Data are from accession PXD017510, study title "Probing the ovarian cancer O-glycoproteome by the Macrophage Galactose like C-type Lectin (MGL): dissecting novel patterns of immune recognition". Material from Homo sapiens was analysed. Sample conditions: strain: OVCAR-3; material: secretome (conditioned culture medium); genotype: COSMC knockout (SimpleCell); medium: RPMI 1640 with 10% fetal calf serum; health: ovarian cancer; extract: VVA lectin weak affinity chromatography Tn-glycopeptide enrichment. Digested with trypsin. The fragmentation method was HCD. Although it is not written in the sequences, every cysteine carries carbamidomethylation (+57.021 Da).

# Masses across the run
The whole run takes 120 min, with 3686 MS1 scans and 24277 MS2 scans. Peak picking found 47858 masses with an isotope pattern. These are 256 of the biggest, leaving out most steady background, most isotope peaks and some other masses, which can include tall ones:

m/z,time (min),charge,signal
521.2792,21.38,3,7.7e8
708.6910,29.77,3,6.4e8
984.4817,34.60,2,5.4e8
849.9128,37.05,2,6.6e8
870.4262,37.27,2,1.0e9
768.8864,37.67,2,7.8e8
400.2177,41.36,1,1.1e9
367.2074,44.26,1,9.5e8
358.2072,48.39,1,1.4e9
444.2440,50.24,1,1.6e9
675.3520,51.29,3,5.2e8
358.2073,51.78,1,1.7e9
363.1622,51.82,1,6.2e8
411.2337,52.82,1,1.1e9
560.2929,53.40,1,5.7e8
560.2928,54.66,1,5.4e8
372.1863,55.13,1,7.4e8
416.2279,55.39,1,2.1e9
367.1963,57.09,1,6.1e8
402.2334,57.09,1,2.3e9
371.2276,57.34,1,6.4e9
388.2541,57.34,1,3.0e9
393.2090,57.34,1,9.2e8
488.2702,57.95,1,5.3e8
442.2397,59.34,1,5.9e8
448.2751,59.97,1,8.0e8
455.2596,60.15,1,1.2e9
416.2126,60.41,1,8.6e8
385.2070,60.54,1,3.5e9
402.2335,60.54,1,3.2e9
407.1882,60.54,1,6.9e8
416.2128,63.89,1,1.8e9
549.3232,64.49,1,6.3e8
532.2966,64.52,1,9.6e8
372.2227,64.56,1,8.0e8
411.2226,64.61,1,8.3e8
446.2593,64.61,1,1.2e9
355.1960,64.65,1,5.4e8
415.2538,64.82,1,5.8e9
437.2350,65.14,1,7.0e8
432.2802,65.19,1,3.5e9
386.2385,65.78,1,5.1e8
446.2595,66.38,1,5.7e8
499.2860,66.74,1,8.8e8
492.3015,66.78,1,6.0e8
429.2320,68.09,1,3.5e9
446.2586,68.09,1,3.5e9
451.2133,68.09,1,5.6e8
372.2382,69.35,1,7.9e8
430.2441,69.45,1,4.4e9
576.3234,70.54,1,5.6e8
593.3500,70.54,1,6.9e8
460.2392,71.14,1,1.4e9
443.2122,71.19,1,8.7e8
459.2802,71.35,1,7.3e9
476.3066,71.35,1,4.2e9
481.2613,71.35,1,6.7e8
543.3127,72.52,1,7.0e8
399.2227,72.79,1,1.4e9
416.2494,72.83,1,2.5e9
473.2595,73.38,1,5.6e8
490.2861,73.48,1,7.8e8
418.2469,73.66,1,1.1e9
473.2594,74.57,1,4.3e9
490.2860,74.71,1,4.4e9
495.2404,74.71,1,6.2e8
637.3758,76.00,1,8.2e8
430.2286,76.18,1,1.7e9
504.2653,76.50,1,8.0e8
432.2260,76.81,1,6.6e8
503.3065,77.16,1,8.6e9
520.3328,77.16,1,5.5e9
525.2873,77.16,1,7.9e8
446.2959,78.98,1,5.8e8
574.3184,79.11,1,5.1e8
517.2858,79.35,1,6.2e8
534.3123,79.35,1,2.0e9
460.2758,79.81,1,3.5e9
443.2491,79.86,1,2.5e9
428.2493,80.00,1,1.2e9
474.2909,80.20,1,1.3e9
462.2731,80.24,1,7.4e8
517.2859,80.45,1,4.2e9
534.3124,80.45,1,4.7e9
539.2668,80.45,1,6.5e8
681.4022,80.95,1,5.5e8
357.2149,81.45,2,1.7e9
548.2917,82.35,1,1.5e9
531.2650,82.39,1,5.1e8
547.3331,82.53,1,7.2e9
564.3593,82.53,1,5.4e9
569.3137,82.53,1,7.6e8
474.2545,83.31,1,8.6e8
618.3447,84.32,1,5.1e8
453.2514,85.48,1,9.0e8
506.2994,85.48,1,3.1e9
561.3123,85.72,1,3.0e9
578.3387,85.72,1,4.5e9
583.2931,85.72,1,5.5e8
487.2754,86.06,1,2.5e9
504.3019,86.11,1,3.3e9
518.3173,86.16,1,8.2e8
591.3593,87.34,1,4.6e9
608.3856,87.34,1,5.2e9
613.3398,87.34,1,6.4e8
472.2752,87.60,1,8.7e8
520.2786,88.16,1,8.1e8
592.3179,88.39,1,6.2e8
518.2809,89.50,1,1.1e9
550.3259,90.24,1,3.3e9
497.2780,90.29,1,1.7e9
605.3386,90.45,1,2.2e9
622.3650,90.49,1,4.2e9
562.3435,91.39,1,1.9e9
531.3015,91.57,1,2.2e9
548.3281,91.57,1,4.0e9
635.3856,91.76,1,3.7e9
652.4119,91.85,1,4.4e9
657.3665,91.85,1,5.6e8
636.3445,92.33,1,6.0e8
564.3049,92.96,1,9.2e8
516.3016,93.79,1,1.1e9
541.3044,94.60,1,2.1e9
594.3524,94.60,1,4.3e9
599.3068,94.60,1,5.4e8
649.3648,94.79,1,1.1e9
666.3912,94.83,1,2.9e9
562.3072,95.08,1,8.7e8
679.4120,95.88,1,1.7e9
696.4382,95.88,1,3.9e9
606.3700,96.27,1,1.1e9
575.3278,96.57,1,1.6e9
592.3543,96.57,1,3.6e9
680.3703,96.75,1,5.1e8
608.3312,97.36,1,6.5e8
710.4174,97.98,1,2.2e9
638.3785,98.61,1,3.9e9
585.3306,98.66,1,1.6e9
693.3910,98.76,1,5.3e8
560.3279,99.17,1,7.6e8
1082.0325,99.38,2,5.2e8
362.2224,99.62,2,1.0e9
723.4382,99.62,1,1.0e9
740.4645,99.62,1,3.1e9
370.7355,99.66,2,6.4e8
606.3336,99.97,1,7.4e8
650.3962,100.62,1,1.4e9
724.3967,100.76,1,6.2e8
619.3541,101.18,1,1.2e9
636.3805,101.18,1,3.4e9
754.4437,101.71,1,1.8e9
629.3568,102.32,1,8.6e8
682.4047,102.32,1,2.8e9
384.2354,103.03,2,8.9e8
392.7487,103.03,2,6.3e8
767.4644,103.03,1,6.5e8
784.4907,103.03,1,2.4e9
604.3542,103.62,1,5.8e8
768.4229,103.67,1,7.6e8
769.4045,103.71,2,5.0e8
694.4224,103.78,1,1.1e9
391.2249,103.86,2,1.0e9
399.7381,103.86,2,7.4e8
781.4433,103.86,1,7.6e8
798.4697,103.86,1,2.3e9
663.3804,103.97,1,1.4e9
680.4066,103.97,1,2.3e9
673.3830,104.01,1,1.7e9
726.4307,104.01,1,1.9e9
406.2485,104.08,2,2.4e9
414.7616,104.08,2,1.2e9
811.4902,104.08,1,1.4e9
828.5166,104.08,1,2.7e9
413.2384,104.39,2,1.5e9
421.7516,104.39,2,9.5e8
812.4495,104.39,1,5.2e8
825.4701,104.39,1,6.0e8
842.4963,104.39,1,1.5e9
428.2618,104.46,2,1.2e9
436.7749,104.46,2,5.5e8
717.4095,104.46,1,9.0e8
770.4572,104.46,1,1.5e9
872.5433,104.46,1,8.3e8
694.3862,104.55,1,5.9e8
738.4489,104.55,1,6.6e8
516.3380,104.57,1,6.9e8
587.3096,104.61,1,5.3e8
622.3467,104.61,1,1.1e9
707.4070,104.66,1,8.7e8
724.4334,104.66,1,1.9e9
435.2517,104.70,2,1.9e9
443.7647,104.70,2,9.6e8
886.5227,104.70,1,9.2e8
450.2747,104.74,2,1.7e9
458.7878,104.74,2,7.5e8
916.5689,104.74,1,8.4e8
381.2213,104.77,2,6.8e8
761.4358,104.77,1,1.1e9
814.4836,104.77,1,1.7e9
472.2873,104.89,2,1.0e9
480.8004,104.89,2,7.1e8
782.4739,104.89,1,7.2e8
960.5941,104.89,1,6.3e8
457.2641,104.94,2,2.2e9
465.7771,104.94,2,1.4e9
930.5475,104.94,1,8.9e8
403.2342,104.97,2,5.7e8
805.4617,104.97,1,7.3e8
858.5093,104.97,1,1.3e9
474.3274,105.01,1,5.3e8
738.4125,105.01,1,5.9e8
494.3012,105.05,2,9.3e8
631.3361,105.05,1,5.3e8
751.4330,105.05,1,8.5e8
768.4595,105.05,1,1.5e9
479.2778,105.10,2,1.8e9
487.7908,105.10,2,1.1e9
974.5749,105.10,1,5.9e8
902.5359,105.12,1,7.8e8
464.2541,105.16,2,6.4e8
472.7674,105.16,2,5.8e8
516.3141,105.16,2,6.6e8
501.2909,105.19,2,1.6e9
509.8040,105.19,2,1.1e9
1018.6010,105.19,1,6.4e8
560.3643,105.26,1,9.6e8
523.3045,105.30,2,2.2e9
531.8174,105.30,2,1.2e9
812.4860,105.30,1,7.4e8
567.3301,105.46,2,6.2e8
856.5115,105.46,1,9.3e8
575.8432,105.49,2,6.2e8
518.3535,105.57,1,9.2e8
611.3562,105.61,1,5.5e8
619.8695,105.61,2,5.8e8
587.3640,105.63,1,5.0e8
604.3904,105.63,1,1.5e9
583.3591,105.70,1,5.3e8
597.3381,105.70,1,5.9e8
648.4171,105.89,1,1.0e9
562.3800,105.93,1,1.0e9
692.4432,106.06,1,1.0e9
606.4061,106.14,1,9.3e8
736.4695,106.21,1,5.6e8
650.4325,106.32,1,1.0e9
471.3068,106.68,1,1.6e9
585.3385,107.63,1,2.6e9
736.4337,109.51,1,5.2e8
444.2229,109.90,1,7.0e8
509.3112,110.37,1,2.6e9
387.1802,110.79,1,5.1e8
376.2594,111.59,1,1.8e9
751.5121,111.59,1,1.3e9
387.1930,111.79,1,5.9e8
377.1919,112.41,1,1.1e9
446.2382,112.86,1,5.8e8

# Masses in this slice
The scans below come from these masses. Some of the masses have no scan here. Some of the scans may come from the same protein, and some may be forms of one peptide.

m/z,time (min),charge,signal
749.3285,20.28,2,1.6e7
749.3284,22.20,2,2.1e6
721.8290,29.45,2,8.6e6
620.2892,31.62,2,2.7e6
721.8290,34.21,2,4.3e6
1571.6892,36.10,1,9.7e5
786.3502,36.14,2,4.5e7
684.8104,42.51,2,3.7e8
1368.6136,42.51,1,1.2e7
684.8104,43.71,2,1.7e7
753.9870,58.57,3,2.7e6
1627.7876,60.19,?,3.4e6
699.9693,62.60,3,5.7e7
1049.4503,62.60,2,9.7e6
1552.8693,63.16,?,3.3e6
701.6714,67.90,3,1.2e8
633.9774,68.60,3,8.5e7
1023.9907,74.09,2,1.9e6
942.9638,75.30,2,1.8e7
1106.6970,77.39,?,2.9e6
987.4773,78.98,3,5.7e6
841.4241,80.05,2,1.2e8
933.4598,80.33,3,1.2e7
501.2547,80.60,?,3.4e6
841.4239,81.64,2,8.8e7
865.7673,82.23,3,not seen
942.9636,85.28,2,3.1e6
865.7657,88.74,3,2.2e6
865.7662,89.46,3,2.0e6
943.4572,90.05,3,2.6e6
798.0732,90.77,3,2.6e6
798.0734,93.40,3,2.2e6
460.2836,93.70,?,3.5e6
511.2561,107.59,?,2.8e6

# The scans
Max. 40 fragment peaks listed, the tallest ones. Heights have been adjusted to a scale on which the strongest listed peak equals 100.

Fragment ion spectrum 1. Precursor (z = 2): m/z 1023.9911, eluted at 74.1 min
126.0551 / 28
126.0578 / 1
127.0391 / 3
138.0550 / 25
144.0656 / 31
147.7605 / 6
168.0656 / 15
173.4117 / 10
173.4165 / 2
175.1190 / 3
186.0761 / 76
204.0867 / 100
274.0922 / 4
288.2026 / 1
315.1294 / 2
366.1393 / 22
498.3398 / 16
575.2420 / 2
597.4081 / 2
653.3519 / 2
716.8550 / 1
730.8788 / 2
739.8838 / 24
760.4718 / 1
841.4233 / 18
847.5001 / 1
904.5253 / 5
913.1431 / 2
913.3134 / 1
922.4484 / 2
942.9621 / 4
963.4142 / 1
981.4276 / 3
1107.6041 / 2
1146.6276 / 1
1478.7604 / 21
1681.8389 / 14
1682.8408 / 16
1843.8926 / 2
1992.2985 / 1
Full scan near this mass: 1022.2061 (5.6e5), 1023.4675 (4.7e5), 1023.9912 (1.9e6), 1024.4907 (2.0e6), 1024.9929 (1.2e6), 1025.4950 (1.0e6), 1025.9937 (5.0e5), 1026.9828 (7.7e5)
Peak identities: y1 +R 175.1190; y2 +L 288.2026; y4 +PL 498.3398; y5 +V 597.4081; y6 +Y 760.4718; y7 +S 847.5001; y8 +G 904.5253; y11 +GGQ 1146.6276; b7 575.2420; b11 981.4276; b4-H2O 315.1294; b11-H2O 963.4142; oxonium HexNAc fragment 138.0550; oxonium HexNAc fragment 144.0656; oxonium HexNAc-2H2O 168.0656; oxonium HexNAc-H2O 186.0761; oxonium HexNAc 204.0867; oxonium HexHexNAc 366.1393; Y0^2 739.8838; Y1^2 841.4233; Y0 1478.7604; Y1 1681.8389; Y1 M+1 1682.8408
Best hit: SSSAGGQGSYVPLLR plus O-linked sugar of composition HexNAc2Hex1 (+568.212 Da), site not determined
Confidence: fairly high
From: Lipolysis-stimulated lipoprotein receptor (LSR, Q86X29)

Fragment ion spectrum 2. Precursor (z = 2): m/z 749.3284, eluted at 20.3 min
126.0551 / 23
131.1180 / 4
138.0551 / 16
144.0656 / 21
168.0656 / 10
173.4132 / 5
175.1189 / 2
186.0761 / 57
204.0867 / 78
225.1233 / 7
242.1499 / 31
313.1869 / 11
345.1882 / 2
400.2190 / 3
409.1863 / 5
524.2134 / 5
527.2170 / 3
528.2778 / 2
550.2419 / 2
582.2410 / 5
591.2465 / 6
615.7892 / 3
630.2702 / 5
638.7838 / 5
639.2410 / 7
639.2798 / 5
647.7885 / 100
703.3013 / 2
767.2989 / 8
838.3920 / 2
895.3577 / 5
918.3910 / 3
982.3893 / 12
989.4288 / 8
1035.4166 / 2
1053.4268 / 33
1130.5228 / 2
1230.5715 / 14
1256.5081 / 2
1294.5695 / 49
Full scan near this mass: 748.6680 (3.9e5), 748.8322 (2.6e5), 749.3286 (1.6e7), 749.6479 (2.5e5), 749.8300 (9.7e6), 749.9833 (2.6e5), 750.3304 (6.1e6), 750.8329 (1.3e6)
Peak identities: y1 +R 175.1189; y3 +SM(ox) 409.1863; y4 +D 524.2134; y5 +D 639.2410; y6 +Q 767.2989; y7 +Q 895.3577; y8 +S 982.3893; y9 +A 1053.4268; y9^2 527.2170; y10^2 +Q 591.2465; b2 +IQ 242.1499; b3 +A 313.1869; b4 +S 400.2190; b5 +Q 528.2778; y3-CH4SO 345.1882; y6-CH4SO 703.3013; y8-CH4SO 918.3910; y9-CH4SO 989.4288; y9-H2O 1035.4166; y10-H2O^2 582.2410; b2-NH3 225.1233; oxonium HexNAc fragment 138.0551; oxonium HexNAc fragment 144.0656; oxonium HexNAc-2H2O 168.0656; oxonium HexNAc-H2O 186.0761; oxonium HexNAc 204.0867; Y0^2 647.7885; Y0 1294.5695
Best hit: IQASQQDDSM(ox)R with O-linked sugar of composition HexNAc1 (+203.079 Da) (unlocalised)
Confidence: fairly high
From: Lipolysis-stimulated lipoprotein receptor (LSR, Q86X29)

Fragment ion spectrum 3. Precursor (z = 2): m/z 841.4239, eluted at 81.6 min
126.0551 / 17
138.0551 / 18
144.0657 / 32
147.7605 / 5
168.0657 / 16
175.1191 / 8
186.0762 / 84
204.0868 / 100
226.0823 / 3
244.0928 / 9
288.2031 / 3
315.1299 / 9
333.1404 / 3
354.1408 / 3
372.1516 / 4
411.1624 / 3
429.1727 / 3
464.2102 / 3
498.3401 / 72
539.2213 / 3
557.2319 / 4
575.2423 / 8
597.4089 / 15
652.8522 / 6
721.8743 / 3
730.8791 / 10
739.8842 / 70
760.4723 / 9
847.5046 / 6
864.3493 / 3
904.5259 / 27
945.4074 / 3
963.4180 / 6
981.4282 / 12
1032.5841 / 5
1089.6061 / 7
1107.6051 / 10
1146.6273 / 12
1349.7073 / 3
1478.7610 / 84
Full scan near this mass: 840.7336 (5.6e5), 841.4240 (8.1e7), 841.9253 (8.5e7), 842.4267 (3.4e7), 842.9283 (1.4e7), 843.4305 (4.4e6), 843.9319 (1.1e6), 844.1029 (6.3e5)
Peak identities: nothing assigned
Best hit: none found

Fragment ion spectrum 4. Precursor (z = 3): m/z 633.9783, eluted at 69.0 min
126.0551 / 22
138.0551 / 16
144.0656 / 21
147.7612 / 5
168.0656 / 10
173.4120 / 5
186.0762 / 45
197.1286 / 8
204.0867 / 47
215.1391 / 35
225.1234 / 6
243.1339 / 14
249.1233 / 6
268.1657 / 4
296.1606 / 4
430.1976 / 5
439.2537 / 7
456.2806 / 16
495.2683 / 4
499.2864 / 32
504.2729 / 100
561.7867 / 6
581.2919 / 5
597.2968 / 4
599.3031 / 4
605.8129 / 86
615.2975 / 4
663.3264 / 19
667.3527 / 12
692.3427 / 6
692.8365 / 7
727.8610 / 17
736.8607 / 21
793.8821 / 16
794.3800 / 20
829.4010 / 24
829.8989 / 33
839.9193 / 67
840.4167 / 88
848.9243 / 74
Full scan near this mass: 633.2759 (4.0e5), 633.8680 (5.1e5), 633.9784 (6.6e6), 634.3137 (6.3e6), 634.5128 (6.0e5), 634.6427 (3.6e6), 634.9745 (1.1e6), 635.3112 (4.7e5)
Peak identities: nothing assigned
Best hit: none found

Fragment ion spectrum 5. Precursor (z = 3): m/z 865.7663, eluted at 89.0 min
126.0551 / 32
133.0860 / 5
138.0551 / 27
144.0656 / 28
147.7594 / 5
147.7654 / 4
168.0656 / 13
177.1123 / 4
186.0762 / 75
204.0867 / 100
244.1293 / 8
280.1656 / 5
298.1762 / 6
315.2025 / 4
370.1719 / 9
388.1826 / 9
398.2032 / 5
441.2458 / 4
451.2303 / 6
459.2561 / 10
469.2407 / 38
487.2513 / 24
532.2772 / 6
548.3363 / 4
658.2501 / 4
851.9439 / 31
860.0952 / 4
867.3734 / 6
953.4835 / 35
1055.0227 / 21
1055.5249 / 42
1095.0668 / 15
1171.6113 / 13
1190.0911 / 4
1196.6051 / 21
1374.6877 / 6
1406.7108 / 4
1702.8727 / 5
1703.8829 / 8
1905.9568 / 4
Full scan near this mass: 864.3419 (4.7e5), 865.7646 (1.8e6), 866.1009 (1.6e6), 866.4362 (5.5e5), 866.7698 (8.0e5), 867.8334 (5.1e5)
Peak identities: y3 +PAK 315.2025; y11 1374.6877; y16^2 1055.0227; b3 +AAT 244.1293; b5 +SG 388.1826; b6 +V 487.2513; y3-NH3 298.1762; b5-H2O 370.1719; b6-H2O 469.2407; a6 459.2561; p-NH3^3 860.0952; y16^2 M+1 1055.5249
Best hit: AATSGVPS(hexnac)IYAPSTYAHLS(hexnac)PAK
Confidence: very low
Also possible: AATSGVPS(hexnac)IYAPST(hexnac)YAHLSPAK (very low); AATSGVPS(hexnac)IYAPS(hexnac)TYAHLSPAK (very low)
The doubt is over which residue is modified.
From: Lipolysis-stimulated lipoprotein receptor (LSR, Q86X29), if the peptide is right

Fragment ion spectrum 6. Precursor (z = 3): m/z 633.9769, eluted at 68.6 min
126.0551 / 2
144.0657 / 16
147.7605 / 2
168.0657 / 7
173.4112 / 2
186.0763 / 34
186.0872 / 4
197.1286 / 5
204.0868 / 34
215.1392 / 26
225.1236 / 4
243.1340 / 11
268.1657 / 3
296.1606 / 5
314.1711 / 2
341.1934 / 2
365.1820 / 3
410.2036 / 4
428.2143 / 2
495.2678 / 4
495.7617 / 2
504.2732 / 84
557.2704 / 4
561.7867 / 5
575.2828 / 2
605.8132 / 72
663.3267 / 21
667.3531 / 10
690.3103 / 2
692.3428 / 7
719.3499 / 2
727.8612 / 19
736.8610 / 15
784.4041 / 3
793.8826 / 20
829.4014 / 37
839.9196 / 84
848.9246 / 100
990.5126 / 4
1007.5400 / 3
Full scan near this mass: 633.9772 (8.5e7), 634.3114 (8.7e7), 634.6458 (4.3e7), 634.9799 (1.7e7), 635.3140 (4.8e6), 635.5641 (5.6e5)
Peak identities: nothing assigned
Best hit: not identified

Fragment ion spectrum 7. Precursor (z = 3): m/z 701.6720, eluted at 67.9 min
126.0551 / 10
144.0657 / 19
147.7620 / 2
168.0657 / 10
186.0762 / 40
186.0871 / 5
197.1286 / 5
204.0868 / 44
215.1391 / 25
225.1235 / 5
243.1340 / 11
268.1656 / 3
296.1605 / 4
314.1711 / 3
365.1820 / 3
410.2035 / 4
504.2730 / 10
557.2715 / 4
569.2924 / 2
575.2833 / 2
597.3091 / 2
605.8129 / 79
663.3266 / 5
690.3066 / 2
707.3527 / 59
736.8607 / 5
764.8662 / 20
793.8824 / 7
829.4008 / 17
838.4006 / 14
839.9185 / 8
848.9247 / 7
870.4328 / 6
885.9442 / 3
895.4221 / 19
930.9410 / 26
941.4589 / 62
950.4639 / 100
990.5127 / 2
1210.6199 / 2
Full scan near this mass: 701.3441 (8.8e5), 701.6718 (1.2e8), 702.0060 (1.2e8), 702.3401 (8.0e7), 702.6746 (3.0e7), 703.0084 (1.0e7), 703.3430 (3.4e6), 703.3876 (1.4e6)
Peak identities: y7 870.4328; y10^2 +PS(hexnac)R 707.3527; y11^2 +D 764.8662; y12^2 +F 838.4006; y13^2 +N 895.4221; y14^2 +A 930.9410; b2 +EL 243.1340; b3 +A 314.1711; b5 +NF 575.2833; b6 +D 690.3066; y12-H2O^2 829.4008; b2-H2O 225.1235; b3-H2O 296.1605; b4-H2O 410.2035; b5-H2O 557.2715; a2 215.1391
Best hit: ELANFDPS(hexnac)RPGPPS(hexnac)GR
Confidence: very low
From: Lipolysis-stimulated lipoprotein receptor (LSR, Q86X29), if the peptide is right

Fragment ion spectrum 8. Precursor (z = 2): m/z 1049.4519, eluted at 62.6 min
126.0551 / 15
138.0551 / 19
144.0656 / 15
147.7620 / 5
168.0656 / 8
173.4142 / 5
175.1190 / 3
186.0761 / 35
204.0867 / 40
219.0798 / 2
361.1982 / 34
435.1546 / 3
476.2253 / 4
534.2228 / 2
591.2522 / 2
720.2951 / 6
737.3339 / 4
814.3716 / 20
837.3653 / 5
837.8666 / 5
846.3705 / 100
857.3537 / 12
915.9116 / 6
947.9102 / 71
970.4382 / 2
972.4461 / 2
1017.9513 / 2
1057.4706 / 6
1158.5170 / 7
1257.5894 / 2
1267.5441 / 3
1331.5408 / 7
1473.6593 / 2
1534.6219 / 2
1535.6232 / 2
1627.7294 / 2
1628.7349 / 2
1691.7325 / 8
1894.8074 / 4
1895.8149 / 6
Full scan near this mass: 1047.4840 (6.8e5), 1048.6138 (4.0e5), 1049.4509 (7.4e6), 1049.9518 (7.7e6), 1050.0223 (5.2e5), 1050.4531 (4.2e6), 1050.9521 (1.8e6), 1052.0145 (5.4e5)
Peak identities: y1 +R 175.1190; y2 +W 361.1982; y3 +D 476.2253; y4 +D 591.2522; y5 +E 720.2951; y6 +H 857.3537; y7 +L 970.4382; b2 +AM(ox) 219.0798; b4 +SE 435.1546; b5 +V 534.2228
Best hit: AM(ox)SEVT(hexnac)S(hexnac)LHEDDWR
Confidence: very low
Also possible: AM(ox)S(hexnac)EVT(hexnac)SLHEDDWR (very low)
The doubt is over which residue is modified.
From: Lipolysis-stimulated lipoprotein receptor (LSR, Q86X29), if the peptide is right

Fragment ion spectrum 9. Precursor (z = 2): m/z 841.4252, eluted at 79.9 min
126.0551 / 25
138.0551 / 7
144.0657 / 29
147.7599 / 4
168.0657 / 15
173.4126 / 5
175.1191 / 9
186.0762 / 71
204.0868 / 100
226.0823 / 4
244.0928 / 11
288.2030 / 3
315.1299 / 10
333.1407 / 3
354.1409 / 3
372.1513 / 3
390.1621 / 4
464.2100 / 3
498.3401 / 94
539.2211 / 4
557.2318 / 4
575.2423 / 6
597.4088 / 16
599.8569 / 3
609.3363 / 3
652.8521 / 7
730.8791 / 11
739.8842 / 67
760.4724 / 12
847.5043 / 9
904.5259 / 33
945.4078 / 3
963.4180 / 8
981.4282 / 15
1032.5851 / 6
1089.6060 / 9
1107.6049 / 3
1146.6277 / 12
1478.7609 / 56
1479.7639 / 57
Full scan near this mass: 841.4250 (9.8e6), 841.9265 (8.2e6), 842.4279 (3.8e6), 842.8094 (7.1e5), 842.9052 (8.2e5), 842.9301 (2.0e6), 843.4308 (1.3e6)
Peak identities: nothing assigned
Best hit: unassigned

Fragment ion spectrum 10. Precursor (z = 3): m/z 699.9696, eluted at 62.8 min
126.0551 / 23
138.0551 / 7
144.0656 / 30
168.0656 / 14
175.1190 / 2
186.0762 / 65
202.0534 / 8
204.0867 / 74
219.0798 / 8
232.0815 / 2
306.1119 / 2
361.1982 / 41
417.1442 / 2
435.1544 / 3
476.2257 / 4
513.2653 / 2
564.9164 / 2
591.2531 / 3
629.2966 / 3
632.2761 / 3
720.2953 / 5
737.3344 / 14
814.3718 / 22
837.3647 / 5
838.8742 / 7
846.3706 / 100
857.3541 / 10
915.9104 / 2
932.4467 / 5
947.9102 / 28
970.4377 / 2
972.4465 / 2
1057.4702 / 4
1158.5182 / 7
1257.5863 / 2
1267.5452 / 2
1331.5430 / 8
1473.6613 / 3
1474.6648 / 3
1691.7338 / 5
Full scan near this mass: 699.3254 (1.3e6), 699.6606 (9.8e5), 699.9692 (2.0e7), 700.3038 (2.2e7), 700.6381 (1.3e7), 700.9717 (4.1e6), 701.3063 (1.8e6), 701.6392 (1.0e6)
Peak identities: y1 +R 175.1190; y2 +W 361.1982; y3 +D 476.2257; y4 +D 591.2531; y5 +E 720.2953; y6 +H 857.3541; y7 +L 970.4377; y8 +S 1057.4702; y9 +T 1158.5182; y10 +V 1257.5863; y10^2 629.2966; y12 +SE 1473.6613; y12^2 737.3344; b2 +AM(ox) 219.0798; b3 +S 306.1119; b4 +E 435.1544; b9 972.4465; b12 +EDD 1331.5430; b4-H2O 417.1442; b12-CH4SO 1267.5452; oxonium HexNAc fragment 138.0551; oxonium HexNAc fragment 144.0656; oxonium HexNAc-2H2O 168.0656; oxonium HexNAc-H2O 186.0762; oxonium HexNAc 204.0867; Y1^3 632.2761; Y0^2 846.3706; Y1^2 947.9102; Y0 1691.7338; y12 M+1 1474.6648
Best hit: AM(ox)SEVTSLHEDDWR with O-linked sugar of composition HexNAc2 (+406.159 Da); the site is not settled
Confidence: fairly high
From: Lipolysis-stimulated lipoprotein receptor (LSR, Q86X29)

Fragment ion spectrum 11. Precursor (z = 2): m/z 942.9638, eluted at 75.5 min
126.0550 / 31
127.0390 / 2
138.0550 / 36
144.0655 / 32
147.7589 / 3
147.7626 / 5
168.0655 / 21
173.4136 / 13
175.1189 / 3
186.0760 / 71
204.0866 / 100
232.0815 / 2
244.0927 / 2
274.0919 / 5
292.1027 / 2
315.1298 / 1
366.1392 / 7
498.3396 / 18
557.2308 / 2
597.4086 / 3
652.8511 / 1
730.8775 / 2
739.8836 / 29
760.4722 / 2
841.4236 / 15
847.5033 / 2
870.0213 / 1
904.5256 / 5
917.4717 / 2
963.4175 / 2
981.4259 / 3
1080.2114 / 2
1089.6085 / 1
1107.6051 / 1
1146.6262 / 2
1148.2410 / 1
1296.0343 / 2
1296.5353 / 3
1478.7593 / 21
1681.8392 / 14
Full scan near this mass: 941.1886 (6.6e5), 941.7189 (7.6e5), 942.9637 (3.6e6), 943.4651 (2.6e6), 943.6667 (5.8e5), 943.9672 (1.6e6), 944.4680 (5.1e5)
Peak identities: y1 +R 175.1189; y4 +PLL 498.3396; y5 +V 597.4086; y6 +Y 760.4722; y7 +S 847.5033; y8 +G 904.5256; y10 +GQ 1089.6085; y11 +G 1146.6262; y13^2 +SA 652.8511
Best hit: S(hexnac)S(hexnac)SAGGQGSYVPLLR
Confidence: very low
From: Lipolysis-stimulated lipoprotein receptor (LSR, Q86X29), if the peptide is right

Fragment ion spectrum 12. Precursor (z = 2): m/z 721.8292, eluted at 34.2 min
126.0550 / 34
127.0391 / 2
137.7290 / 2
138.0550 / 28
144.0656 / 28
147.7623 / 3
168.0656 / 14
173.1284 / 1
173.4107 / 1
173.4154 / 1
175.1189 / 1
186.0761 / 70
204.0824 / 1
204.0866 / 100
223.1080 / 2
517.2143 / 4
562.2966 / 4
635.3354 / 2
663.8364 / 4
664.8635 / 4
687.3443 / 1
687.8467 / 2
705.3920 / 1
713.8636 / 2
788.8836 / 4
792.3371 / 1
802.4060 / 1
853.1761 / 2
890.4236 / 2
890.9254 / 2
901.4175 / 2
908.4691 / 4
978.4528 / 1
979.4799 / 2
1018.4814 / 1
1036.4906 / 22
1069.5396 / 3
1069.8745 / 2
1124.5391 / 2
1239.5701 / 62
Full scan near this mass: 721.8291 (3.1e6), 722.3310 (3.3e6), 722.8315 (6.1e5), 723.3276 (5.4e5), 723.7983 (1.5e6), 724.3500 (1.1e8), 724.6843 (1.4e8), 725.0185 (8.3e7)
Peak identities: nothing assigned
Best hit: unassigned

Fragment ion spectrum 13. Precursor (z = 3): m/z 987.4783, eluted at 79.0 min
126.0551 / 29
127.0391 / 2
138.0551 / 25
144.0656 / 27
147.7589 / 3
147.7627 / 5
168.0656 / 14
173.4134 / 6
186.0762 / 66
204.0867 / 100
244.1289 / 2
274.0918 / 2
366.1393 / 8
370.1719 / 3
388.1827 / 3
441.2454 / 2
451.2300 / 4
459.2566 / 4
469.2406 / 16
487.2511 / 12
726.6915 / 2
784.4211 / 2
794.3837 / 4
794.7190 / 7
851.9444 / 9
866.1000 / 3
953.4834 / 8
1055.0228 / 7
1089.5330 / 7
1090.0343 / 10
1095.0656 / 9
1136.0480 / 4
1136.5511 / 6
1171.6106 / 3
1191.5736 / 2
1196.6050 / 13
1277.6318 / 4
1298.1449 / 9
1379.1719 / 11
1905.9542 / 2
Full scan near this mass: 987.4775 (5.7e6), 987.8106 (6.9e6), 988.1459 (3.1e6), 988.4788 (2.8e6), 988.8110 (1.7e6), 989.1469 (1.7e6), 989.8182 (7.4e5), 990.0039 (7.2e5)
Peak identities: nothing assigned
Best hit: no confident match

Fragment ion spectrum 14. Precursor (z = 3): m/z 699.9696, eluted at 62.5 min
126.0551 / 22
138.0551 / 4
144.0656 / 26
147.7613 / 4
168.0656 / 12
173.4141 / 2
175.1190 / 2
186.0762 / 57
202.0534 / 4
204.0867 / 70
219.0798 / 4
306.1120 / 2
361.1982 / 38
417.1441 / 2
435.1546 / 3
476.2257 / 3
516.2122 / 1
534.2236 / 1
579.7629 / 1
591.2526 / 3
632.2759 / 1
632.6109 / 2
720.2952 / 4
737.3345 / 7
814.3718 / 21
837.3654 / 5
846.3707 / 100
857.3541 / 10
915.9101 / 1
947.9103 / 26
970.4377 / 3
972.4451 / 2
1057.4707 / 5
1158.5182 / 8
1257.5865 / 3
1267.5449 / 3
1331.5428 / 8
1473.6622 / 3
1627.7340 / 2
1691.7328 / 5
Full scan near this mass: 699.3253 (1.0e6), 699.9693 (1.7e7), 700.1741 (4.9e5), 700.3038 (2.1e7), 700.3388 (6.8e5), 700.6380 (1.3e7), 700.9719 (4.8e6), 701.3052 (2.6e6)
Peak identities: nothing assigned
Best hit: none found

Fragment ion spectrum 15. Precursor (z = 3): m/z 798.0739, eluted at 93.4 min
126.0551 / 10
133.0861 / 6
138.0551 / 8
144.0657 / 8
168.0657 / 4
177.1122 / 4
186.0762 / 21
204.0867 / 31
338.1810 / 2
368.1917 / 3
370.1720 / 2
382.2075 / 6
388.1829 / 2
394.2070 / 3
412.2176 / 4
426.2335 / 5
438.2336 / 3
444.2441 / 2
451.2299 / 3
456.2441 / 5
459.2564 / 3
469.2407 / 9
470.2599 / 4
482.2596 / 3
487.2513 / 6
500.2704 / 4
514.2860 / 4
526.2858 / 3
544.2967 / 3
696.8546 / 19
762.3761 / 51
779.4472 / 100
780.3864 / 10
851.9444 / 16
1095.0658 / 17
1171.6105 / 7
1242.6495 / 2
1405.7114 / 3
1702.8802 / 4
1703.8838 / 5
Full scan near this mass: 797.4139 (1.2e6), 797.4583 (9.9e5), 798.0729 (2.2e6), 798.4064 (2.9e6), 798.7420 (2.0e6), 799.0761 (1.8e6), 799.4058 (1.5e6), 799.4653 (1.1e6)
Peak identities: nothing assigned
Best hit: no confident match

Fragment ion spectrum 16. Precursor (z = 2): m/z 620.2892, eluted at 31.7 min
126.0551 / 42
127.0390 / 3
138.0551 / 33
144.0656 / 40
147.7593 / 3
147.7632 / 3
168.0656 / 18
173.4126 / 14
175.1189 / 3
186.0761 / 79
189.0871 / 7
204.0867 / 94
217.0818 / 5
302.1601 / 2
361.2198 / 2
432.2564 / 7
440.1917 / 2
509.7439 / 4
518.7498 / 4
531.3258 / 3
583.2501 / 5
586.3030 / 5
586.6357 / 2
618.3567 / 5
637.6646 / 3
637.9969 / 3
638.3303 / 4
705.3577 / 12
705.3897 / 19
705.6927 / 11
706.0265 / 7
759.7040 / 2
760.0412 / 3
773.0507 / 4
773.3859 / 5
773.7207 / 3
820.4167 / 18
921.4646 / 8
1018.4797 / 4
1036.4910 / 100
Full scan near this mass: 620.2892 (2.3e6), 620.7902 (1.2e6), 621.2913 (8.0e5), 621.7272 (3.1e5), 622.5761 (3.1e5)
Peak identities: y1 +R 175.1189; y3 +SV 361.2198; y4 +A 432.2564; y5 +V 531.3258; y6 +S 618.3567; y7 +S 705.3897; y8 +D 820.4167; y9 +T 921.4646; b2 +DT 217.0818; a2 189.0871; oxonium HexNAc fragment 138.0551; oxonium HexNAc fragment 144.0656; oxonium HexNAc-2H2O 168.0656; oxonium HexNAc-H2O 186.0761; oxonium HexNAc 204.0867; Y0^2 518.7498; Y0 1036.4910
Best hit: DTDSSVASVR and O-linked sugar of composition HexNAc1 (+203.079 Da), position not fixed by the fragments
Confidence: fairly high
From: a variant or close relative of Lipolysis-stimulated lipoprotein receptor (LSR, Q86X29)

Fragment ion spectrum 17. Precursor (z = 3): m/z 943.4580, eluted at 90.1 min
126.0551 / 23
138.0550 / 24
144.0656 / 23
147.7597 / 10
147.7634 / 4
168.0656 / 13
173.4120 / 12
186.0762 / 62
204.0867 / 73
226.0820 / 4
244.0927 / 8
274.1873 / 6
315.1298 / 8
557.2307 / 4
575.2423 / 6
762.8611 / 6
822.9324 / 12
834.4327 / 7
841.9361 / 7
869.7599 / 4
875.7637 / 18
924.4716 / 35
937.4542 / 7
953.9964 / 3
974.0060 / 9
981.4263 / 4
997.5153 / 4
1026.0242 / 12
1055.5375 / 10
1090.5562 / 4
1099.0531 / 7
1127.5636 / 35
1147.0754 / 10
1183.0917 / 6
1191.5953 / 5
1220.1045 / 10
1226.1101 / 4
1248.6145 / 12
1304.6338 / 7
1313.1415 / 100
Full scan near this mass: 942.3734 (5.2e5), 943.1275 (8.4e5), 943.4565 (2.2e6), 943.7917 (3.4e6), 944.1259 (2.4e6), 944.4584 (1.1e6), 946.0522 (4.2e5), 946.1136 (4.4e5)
Peak identities: y2 +VR 274.1873; y8 834.4327; y12^2 762.8611; y15^2 +PLL 924.4716; y16^2 +V 974.0060; y17^2 +Y 1055.5375; y18^2 +S 1099.0531; y19^2 +G 1127.5636; y20^2 +Q 1191.5953; y21^2 +G 1220.1045; y22^2 +G 1248.6145; b7 575.2423; b11 981.4263; b3-H2O 244.0927; b4-H2O 315.1298; b7-H2O 557.2307; p-H2O^3 937.4542
Best hit: SSSAGGQGSYVPLLRDT(hexnac)DSSVASEVR
Confidence: very low
From: Lipolysis-stimulated lipoprotein receptor (LSR, Q86X29), if the peptide is right

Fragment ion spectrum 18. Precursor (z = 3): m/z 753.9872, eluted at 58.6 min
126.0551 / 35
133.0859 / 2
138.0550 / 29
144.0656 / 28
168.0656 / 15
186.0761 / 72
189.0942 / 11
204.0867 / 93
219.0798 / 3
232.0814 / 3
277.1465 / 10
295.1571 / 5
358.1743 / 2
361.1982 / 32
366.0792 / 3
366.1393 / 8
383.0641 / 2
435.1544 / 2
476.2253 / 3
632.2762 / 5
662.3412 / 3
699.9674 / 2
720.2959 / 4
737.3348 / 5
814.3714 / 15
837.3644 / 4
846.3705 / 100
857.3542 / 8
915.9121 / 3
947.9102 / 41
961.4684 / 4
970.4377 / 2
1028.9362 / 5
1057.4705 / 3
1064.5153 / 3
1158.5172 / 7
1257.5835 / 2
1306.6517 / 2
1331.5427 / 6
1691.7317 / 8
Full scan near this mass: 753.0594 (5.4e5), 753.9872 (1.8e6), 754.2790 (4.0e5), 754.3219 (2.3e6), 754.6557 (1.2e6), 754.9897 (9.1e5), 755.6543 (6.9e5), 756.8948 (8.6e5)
Peak identities: y2 +WR 361.1982; y3 +D 476.2253; y5 +ED 720.2959; y6 +H 857.3542; y7 +L 970.4377; y8 +S 1057.4705; y9 +T 1158.5172; y10 +V 1257.5835; y12^2 +SE 737.3348; b2 +AM(ox) 219.0798; b4 +SE 435.1544; b12 1331.5427; oxonium HexNAc fragment 138.0550; oxonium HexNAc fragment 144.0656; oxonium HexNAc-2H2O 168.0656; oxonium HexNAc-H2O 186.0761; oxonium HexNAc 204.0867; oxonium HexHexNAc 366.1393; Y1^3 632.2762; Y0^2 846.3705; Y1^2 947.9102; Y0 1691.7317
Best hit: AM(ox)SEVTSLHEDDWR, carrying O-linked sugar of composition HexNAc2Hex1 (+568.212 Da) at an undetermined site
Confidence: fairly high
From: Lipolysis-stimulated lipoprotein receptor (LSR, Q86X29)

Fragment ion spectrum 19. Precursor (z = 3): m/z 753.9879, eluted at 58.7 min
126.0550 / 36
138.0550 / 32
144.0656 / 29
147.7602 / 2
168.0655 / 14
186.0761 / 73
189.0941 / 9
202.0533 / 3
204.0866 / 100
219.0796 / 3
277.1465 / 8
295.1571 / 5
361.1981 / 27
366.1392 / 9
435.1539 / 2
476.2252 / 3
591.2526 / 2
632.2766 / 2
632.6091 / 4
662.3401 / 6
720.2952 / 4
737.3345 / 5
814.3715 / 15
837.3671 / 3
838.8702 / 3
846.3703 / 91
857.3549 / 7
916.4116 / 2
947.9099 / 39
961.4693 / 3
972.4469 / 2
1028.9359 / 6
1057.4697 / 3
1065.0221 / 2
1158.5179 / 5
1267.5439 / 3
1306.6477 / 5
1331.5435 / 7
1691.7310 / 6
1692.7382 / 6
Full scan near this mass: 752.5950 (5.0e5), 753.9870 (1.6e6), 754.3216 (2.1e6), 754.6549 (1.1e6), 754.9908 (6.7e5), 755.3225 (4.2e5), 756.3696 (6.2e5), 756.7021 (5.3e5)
Peak identities: y2 +WR 361.1981; y3 +D 476.2252; y4 +D 591.2526; y5 +E 720.2952; y6 +H 857.3549; y8 +SL 1057.4697; y9 +T 1158.5179; y12^2 +SEV 737.3345; b2 +AM(ox) 219.0796; b4 +SE 435.1539; b9 972.4469; b12 +EDD 1331.5435; b12-CH4SO 1267.5439; oxonium HexNAc fragment 138.0550; oxonium HexNAc fragment 144.0656; oxonium HexNAc-2H2O 168.0655; oxonium HexNAc-H2O 186.0761; oxonium HexNAc 204.0866; oxonium HexHexNAc 366.1392; Y1^3 632.2766; Y0^2 846.3703; Y1^2 947.9099; Y0 1691.7310; Y1^3 M+1 632.6091; Y0 M+1 1692.7382
Best hit: AM(ox)SEVTSLHEDDWR plus O-linked sugar of composition HexNAc2Hex1 (+568.212 Da), site not determined
Confidence: fairly high
From: Lipolysis-stimulated lipoprotein receptor (LSR, Q86X29)

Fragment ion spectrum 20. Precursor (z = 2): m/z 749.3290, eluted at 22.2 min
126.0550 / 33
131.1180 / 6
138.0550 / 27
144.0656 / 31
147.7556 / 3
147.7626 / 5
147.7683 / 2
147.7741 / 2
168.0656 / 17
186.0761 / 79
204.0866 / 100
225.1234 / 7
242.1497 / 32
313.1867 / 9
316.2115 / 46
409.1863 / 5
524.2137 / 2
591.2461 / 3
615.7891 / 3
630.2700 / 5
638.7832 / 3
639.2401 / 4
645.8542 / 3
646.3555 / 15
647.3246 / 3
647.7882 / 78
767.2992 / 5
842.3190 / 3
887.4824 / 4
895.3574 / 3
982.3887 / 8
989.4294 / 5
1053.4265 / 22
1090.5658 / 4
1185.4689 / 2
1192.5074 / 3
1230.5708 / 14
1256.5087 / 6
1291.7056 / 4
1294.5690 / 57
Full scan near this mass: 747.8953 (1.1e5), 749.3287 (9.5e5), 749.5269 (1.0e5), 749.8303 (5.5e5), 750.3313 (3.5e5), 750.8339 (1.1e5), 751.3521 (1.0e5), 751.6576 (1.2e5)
Peak identities: nothing assigned
Best hit: unidentified

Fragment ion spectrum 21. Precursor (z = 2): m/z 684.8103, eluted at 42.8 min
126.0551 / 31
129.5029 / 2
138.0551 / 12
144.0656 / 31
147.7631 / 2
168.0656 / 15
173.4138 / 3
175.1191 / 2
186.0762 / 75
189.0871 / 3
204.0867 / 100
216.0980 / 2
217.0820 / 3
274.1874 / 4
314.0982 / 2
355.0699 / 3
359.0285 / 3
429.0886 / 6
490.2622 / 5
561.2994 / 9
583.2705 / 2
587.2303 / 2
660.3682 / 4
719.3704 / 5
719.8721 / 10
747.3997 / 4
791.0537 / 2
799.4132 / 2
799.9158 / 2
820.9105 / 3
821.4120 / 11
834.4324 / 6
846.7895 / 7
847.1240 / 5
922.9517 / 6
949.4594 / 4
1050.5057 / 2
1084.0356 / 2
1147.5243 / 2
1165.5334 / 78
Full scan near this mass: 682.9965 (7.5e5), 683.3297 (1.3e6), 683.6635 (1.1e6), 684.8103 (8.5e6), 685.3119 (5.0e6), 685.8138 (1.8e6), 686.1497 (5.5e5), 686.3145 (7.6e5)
Peak identities: y1 +R 175.1191; y2 +V 274.1874; y4 +SE 490.2622; y5 +A 561.2994; y6 +V 660.3682; y7 +S 747.3997; y8 +S 834.4324; y9 +D 949.4594; y10 +T 1050.5057; b2 +DT 217.0820; b3-H2O 314.0982; b6-H2O 587.2303; a2 189.0871; oxonium HexNAc fragment 138.0551; oxonium HexNAc fragment 144.0656; oxonium HexNAc-2H2O 168.0656; oxonium HexNAc-H2O 186.0762; oxonium HexNAc 204.0867; Y0^2 583.2705; Y0 1165.5334
Best hit: DTDSSVASEVR with O-linked sugar of composition HexNAc1 (+203.079 Da); the site is not settled
Confidence: fairly high
From: Lipolysis-stimulated lipoprotein receptor (LSR, Q86X29)

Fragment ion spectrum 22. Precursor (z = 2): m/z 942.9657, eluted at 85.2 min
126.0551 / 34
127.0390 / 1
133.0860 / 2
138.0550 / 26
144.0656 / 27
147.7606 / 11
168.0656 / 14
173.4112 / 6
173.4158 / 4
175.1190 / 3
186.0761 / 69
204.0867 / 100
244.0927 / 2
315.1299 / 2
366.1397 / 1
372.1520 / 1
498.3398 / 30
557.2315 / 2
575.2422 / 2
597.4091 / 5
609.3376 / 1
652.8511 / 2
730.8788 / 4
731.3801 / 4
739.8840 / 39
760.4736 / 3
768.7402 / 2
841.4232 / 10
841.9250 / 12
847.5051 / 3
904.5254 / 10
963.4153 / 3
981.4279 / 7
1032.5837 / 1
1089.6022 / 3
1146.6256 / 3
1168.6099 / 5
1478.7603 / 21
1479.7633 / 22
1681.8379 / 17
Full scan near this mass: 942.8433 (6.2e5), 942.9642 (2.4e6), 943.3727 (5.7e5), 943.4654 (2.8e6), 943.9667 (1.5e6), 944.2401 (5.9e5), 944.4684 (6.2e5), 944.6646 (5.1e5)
Peak identities: y1 +R 175.1190; y4 +PLL 498.3398; y5 +V 597.4091; y6 +Y 760.4736; y7 +S 847.5051; y8 +G 904.5254; y9 +Q 1032.5837; y10 +G 1089.6022; y11 +G 1146.6256; y12^2 +A 609.3376; y13^2 +S 652.8511
Best hit: S(hexnac)S(hexnac)SAGGQGSYVPLLR
Confidence: very low
Also possible: SS(hexnac)S(hexnac)AGGQGSYVPLLR (very low)
The doubt is over which residue is modified.
From: Lipolysis-stimulated lipoprotein receptor (LSR, Q86X29), if the peptide is right

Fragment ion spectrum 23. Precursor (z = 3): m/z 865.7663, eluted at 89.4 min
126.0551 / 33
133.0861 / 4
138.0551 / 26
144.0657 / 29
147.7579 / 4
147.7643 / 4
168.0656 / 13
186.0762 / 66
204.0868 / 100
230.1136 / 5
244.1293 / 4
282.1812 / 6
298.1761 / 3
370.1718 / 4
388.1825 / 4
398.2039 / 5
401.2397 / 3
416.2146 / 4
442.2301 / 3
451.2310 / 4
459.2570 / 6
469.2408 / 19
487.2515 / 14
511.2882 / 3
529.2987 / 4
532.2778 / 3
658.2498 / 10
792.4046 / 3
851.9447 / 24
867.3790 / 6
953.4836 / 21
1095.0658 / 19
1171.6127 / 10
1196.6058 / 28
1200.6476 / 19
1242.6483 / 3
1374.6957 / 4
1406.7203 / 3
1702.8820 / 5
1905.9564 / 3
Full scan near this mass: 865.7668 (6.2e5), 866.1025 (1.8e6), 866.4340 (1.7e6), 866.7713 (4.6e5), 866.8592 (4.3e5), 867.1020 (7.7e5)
Peak identities: nothing assigned
Best hit: unidentified

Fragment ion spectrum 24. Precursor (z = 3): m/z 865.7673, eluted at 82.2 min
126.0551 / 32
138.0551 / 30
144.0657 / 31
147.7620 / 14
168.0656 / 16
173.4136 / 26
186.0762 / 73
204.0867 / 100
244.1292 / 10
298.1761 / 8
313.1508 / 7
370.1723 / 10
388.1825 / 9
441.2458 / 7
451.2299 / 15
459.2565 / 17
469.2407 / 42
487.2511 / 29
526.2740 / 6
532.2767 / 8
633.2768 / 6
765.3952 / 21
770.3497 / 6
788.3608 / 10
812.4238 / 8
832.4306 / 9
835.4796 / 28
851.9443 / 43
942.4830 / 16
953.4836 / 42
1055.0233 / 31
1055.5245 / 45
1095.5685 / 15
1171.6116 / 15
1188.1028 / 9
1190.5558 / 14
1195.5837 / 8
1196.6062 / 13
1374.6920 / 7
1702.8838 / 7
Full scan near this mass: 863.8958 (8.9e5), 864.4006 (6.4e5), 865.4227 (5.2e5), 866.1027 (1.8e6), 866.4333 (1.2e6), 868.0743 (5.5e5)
Peak identities: nothing assigned
Best hit: unidentified

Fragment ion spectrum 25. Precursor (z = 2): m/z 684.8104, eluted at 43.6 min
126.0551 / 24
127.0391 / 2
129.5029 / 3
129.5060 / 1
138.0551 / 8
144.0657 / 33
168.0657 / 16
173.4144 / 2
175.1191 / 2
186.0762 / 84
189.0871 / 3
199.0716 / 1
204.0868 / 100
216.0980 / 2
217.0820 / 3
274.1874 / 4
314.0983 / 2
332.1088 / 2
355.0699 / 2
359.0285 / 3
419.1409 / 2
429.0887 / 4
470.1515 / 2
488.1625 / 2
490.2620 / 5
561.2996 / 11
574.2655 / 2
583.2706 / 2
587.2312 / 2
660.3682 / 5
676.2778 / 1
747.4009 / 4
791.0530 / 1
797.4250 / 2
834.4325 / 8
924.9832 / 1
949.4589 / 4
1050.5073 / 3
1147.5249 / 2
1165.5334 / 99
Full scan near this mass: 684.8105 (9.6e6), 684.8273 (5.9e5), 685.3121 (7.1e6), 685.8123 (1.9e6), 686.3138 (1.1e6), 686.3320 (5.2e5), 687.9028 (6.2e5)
Peak identities: y1 +R 175.1191; y2 +V 274.1874; y4 +SE 490.2620; y5 +A 561.2996; y6 +V 660.3682; y7 +S 747.4009; y8 +S 834.4325; y9 +D 949.4589; y10 +T 1050.5073; b2 +DT 217.0820; b3 +D 332.1088; b4 +S 419.1409; b7 +SVA 676.2778; b2-H2O 199.0716; b3-H2O 314.0983; b5-H2O 488.1625; b6-H2O 587.2312; a2 189.0871; oxonium HexNAc fragment 138.0551; oxonium HexNAc fragment 144.0657; oxonium HexNAc-2H2O 168.0657; oxonium HexNAc-H2O 186.0762; oxonium HexNAc 204.0868; Y0^2 583.2706; Y0 1165.5334
Best hit: DTDSSVASEVR + O-linked sugar of composition HexNAc1 (+203.079 Da) (site open)
Confidence: fairly high
From: Lipolysis-stimulated lipoprotein receptor (LSR, Q86X29)

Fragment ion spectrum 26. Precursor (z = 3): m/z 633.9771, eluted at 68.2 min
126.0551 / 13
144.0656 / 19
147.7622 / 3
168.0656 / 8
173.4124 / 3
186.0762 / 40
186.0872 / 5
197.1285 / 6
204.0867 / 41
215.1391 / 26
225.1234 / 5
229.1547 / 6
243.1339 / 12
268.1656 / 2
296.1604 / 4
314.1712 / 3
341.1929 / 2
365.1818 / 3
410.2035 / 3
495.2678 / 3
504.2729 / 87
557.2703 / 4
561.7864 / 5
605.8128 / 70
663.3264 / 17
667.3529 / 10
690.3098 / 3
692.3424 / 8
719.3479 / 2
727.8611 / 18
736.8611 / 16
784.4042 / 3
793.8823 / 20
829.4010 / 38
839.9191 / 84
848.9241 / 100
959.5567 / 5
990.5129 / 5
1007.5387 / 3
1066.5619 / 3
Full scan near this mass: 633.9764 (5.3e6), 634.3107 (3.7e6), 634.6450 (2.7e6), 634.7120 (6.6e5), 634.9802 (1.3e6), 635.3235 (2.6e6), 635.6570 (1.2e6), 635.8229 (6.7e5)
Peak identities: nothing assigned
Best hit: not identified

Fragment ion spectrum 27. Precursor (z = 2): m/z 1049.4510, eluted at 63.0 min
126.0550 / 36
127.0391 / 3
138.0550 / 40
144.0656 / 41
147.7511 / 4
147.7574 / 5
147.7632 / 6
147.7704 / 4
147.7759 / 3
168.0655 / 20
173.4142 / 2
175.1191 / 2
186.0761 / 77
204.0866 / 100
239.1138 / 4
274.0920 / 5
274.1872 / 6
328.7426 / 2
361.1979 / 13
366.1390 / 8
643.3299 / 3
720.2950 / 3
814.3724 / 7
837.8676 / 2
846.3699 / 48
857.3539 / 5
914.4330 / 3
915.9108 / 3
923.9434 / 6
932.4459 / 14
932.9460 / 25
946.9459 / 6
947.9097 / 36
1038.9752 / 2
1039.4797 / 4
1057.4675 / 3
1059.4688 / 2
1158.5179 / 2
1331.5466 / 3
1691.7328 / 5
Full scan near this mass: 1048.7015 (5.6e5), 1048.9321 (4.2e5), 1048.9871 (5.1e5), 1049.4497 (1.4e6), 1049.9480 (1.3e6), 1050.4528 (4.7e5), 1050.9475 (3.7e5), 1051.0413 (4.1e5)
Peak identities: y1 +R 175.1191; y2 +W 361.1979; y5 +EDD 720.2950; y6 +H 857.3539; y8 +SL 1057.4675
Best hit: AM(ox)S(hexnac)EVT(hexnac)SLHEDDWR
Confidence: very low
From: Lipolysis-stimulated lipoprotein receptor (LSR, Q86X29), if the peptide is right

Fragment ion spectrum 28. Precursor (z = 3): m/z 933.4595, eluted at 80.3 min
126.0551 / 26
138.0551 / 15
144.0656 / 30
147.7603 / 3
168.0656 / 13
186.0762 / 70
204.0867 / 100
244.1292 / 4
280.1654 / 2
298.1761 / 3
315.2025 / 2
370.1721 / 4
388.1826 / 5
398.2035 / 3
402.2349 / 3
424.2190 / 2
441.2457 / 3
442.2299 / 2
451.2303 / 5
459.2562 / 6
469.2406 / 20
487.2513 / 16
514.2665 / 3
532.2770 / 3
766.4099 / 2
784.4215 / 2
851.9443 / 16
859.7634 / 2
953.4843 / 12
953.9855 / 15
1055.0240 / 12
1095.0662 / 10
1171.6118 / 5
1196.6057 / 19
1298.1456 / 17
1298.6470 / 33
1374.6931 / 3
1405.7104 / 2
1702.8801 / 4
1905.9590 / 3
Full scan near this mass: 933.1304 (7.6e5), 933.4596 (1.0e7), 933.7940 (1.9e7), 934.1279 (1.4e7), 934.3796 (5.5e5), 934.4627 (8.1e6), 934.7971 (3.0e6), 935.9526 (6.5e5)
Peak identities: nothing assigned
Best hit: no reliable match

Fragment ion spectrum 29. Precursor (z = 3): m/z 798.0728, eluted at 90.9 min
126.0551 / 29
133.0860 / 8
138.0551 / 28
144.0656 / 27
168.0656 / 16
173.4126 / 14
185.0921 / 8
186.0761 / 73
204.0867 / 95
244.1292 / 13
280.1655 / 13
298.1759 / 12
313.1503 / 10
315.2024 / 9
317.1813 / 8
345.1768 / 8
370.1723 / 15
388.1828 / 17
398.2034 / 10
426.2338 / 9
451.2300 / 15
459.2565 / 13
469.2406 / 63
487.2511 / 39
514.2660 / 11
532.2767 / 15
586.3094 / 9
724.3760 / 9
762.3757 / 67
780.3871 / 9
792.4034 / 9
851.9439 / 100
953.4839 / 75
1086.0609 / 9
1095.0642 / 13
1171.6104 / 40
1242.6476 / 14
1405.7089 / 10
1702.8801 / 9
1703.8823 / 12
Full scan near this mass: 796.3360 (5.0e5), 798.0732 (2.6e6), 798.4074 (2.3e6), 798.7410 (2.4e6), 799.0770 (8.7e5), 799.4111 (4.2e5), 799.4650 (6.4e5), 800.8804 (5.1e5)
Peak identities: nothing assigned
Best hit: unassigned

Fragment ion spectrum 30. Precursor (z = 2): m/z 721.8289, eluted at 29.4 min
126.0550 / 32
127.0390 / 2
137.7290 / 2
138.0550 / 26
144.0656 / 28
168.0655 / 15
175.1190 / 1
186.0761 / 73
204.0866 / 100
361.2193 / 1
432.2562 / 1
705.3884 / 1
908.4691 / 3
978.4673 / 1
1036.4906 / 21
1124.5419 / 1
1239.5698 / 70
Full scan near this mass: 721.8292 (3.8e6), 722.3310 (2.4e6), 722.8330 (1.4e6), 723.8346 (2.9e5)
Peak identities: y1 +R 175.1190; y3 +SV 361.2193; y4 +A 432.2562; y7 +SSV 705.3884; oxonium HexNAc fragment 138.0550; oxonium HexNAc fragment 144.0656; oxonium HexNAc-2H2O 168.0655; oxonium HexNAc-H2O 186.0761; oxonium HexNAc 204.0866; Y0 1036.4906; Y1 1239.5698
Best hit: DTDSSVASVR, carrying O-linked sugar of composition HexNAc2 (+406.159 Da) at an undetermined site
Confidence: fairly high
From: a variant or close relative of Lipolysis-stimulated lipoprotein receptor (LSR, Q86X29)

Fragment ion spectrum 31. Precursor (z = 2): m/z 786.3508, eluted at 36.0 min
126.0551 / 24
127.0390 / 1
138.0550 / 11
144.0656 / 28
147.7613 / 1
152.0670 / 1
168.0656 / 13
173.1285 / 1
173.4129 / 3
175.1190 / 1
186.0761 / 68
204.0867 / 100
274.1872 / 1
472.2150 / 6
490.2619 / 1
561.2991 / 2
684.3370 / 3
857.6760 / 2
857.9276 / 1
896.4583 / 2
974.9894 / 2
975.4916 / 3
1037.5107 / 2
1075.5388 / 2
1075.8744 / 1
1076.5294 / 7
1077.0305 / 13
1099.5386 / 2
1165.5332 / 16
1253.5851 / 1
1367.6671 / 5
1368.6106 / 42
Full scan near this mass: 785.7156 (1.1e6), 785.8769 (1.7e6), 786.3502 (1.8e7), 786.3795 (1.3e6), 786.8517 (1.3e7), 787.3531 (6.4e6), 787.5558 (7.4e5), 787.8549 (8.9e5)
Peak identities: y1 +R 175.1190; y2 +V 274.1872; y4 +SE 490.2619; y5 +A 561.2991; oxonium HexNAc fragment 138.0550; oxonium HexNAc fragment 144.0656; oxonium HexNAc-2H2O 168.0656; oxonium HexNAc-H2O 186.0761; oxonium HexNAc 204.0867; Y0 1165.5332; Y1 1368.6106
Best hit: DTDSSVASEVR plus O-linked sugar of composition HexNAc2 (+406.159 Da), site not determined
Confidence: fairly high
From: Lipolysis-stimulated lipoprotein receptor (LSR, Q86X29)

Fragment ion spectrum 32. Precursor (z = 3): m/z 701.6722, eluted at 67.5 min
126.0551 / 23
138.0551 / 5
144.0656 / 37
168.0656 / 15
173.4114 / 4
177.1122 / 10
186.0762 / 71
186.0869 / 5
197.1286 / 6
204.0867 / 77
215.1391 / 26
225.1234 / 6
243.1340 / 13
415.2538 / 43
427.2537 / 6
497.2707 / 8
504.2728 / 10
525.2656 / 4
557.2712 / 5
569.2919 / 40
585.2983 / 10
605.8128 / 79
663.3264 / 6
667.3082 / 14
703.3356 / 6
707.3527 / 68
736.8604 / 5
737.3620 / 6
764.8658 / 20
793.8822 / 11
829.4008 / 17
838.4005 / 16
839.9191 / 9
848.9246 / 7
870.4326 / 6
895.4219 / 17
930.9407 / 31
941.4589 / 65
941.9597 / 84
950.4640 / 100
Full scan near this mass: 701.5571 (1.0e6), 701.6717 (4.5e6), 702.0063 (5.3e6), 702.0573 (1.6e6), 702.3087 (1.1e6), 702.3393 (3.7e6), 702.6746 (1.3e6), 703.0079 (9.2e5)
Peak identities: y7 870.4326; y10^2 +PS(hexnac)R 707.3527; y11^2 +D 764.8658; y12^2 +F 838.4005; y13^2 +N 895.4219; y14^2 +A 930.9407; b2 +EL 243.1340; y12-H2O^2 829.4008; b2-H2O 225.1234; b5-H2O 557.2712; a2 215.1391
Best hit: ELANFDPS(hexnac)RPGPPS(hexnac)GR
Confidence: very low
From: Lipolysis-stimulated lipoprotein receptor (LSR, Q86X29), if the peptide is right

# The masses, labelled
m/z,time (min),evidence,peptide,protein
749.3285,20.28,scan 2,IQASQQDDSM(ox)R with O-linked sugar of composition HexNAc1 (+203.079 Da) (unlocalised),LSR
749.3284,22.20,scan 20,unlabelled,-
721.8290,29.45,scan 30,"DTDSSVASVR and O-linked sugar of composition HexNAc2 (+406.159 Da), position not fixed by the fragments",a variant or close relative of LSR
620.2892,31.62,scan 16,DTDSSVASVR + O-linked sugar of composition HexNAc1 (+203.079 Da) (site open),a variant or close relative of LSR
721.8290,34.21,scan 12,unlabelled,-
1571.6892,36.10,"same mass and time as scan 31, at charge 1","DTDSSVASEVR, carrying O-linked sugar of composition HexNAc2 (+406.159 Da) at an undetermined site",LSR
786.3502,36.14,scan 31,DTDSSVASEVR + O-linked sugar of composition HexNAc2 (+406.159 Da) (site open),LSR
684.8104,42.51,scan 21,DTDSSVASEVR with O-linked sugar of composition HexNAc1 (+203.079 Da); the site is not settled,LSR
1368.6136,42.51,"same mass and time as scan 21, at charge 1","DTDSSVASEVR, carrying O-linked sugar of composition HexNAc1 (+203.079 Da) at an undetermined site",LSR
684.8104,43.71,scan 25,DTDSSVASEVR with O-linked sugar of composition HexNAc1 (+203.079 Da); the site is not settled,LSR
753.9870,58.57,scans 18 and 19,AM(ox)SEVTSLHEDDWR with O-linked sugar of composition HexNAc2Hex1 (+568.212 Da) (unlocalised),LSR
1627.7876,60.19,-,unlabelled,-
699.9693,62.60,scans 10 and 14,AM(ox)SEVTSLHEDDWR with O-linked sugar of composition HexNAc2 (+406.159 Da) (unlocalised),LSR
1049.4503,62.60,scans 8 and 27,AM(ox)S(hexnac)EVT(hexnac)SLHEDDWR (only a guess),"LSR, if the peptide is right"
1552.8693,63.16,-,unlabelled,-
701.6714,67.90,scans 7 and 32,ELANFDPS(hexnac)RPGPPS(hexnac)GR (only a guess),"LSR, if the peptide is right"
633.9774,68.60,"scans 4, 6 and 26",unlabelled,-
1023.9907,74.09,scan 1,"SSSAGGQGSYVPLLR, carrying O-linked sugar of composition HexNAc2Hex1 (+568.212 Da) at an undetermined site",LSR
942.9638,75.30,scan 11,S(hexnac)S(hexnac)SAGGQGSYVPLLR (only a guess),"LSR, if the peptide is right"
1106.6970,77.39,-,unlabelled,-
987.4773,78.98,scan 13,unlabelled,-
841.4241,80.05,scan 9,unlabelled,-
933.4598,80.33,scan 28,unlabelled,-
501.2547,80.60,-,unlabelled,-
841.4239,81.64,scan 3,unlabelled,-
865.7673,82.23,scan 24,unlabelled,-
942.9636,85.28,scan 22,S(hexnac)S(hexnac)SAGGQGSYVPLLR (only a guess),"LSR, if the peptide is right"
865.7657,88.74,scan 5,AATSGVPS(hexnac)IYAPSTYAHLS(hexnac)PAK (only a guess),"LSR, if the peptide is right"
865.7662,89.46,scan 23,unlabelled,-
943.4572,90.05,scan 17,SSSAGGQGSYVPLLRDT(hexnac)DSSVASEVR (only a guess),"LSR, if the peptide is right"
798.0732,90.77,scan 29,unlabelled,-
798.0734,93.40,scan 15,unlabelled,-
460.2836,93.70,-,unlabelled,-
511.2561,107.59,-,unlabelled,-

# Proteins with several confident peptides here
- Scans 1, 2, 10, 16, 18, 19, 21, 25, 30 and 31: 5 peptides of Lipolysis-stimulated lipoprotein receptor (LSR, Q86X29) or of its close relatives. Scans 5, 7, 8, 11, 17, 22, 27 and 32 may belong here too.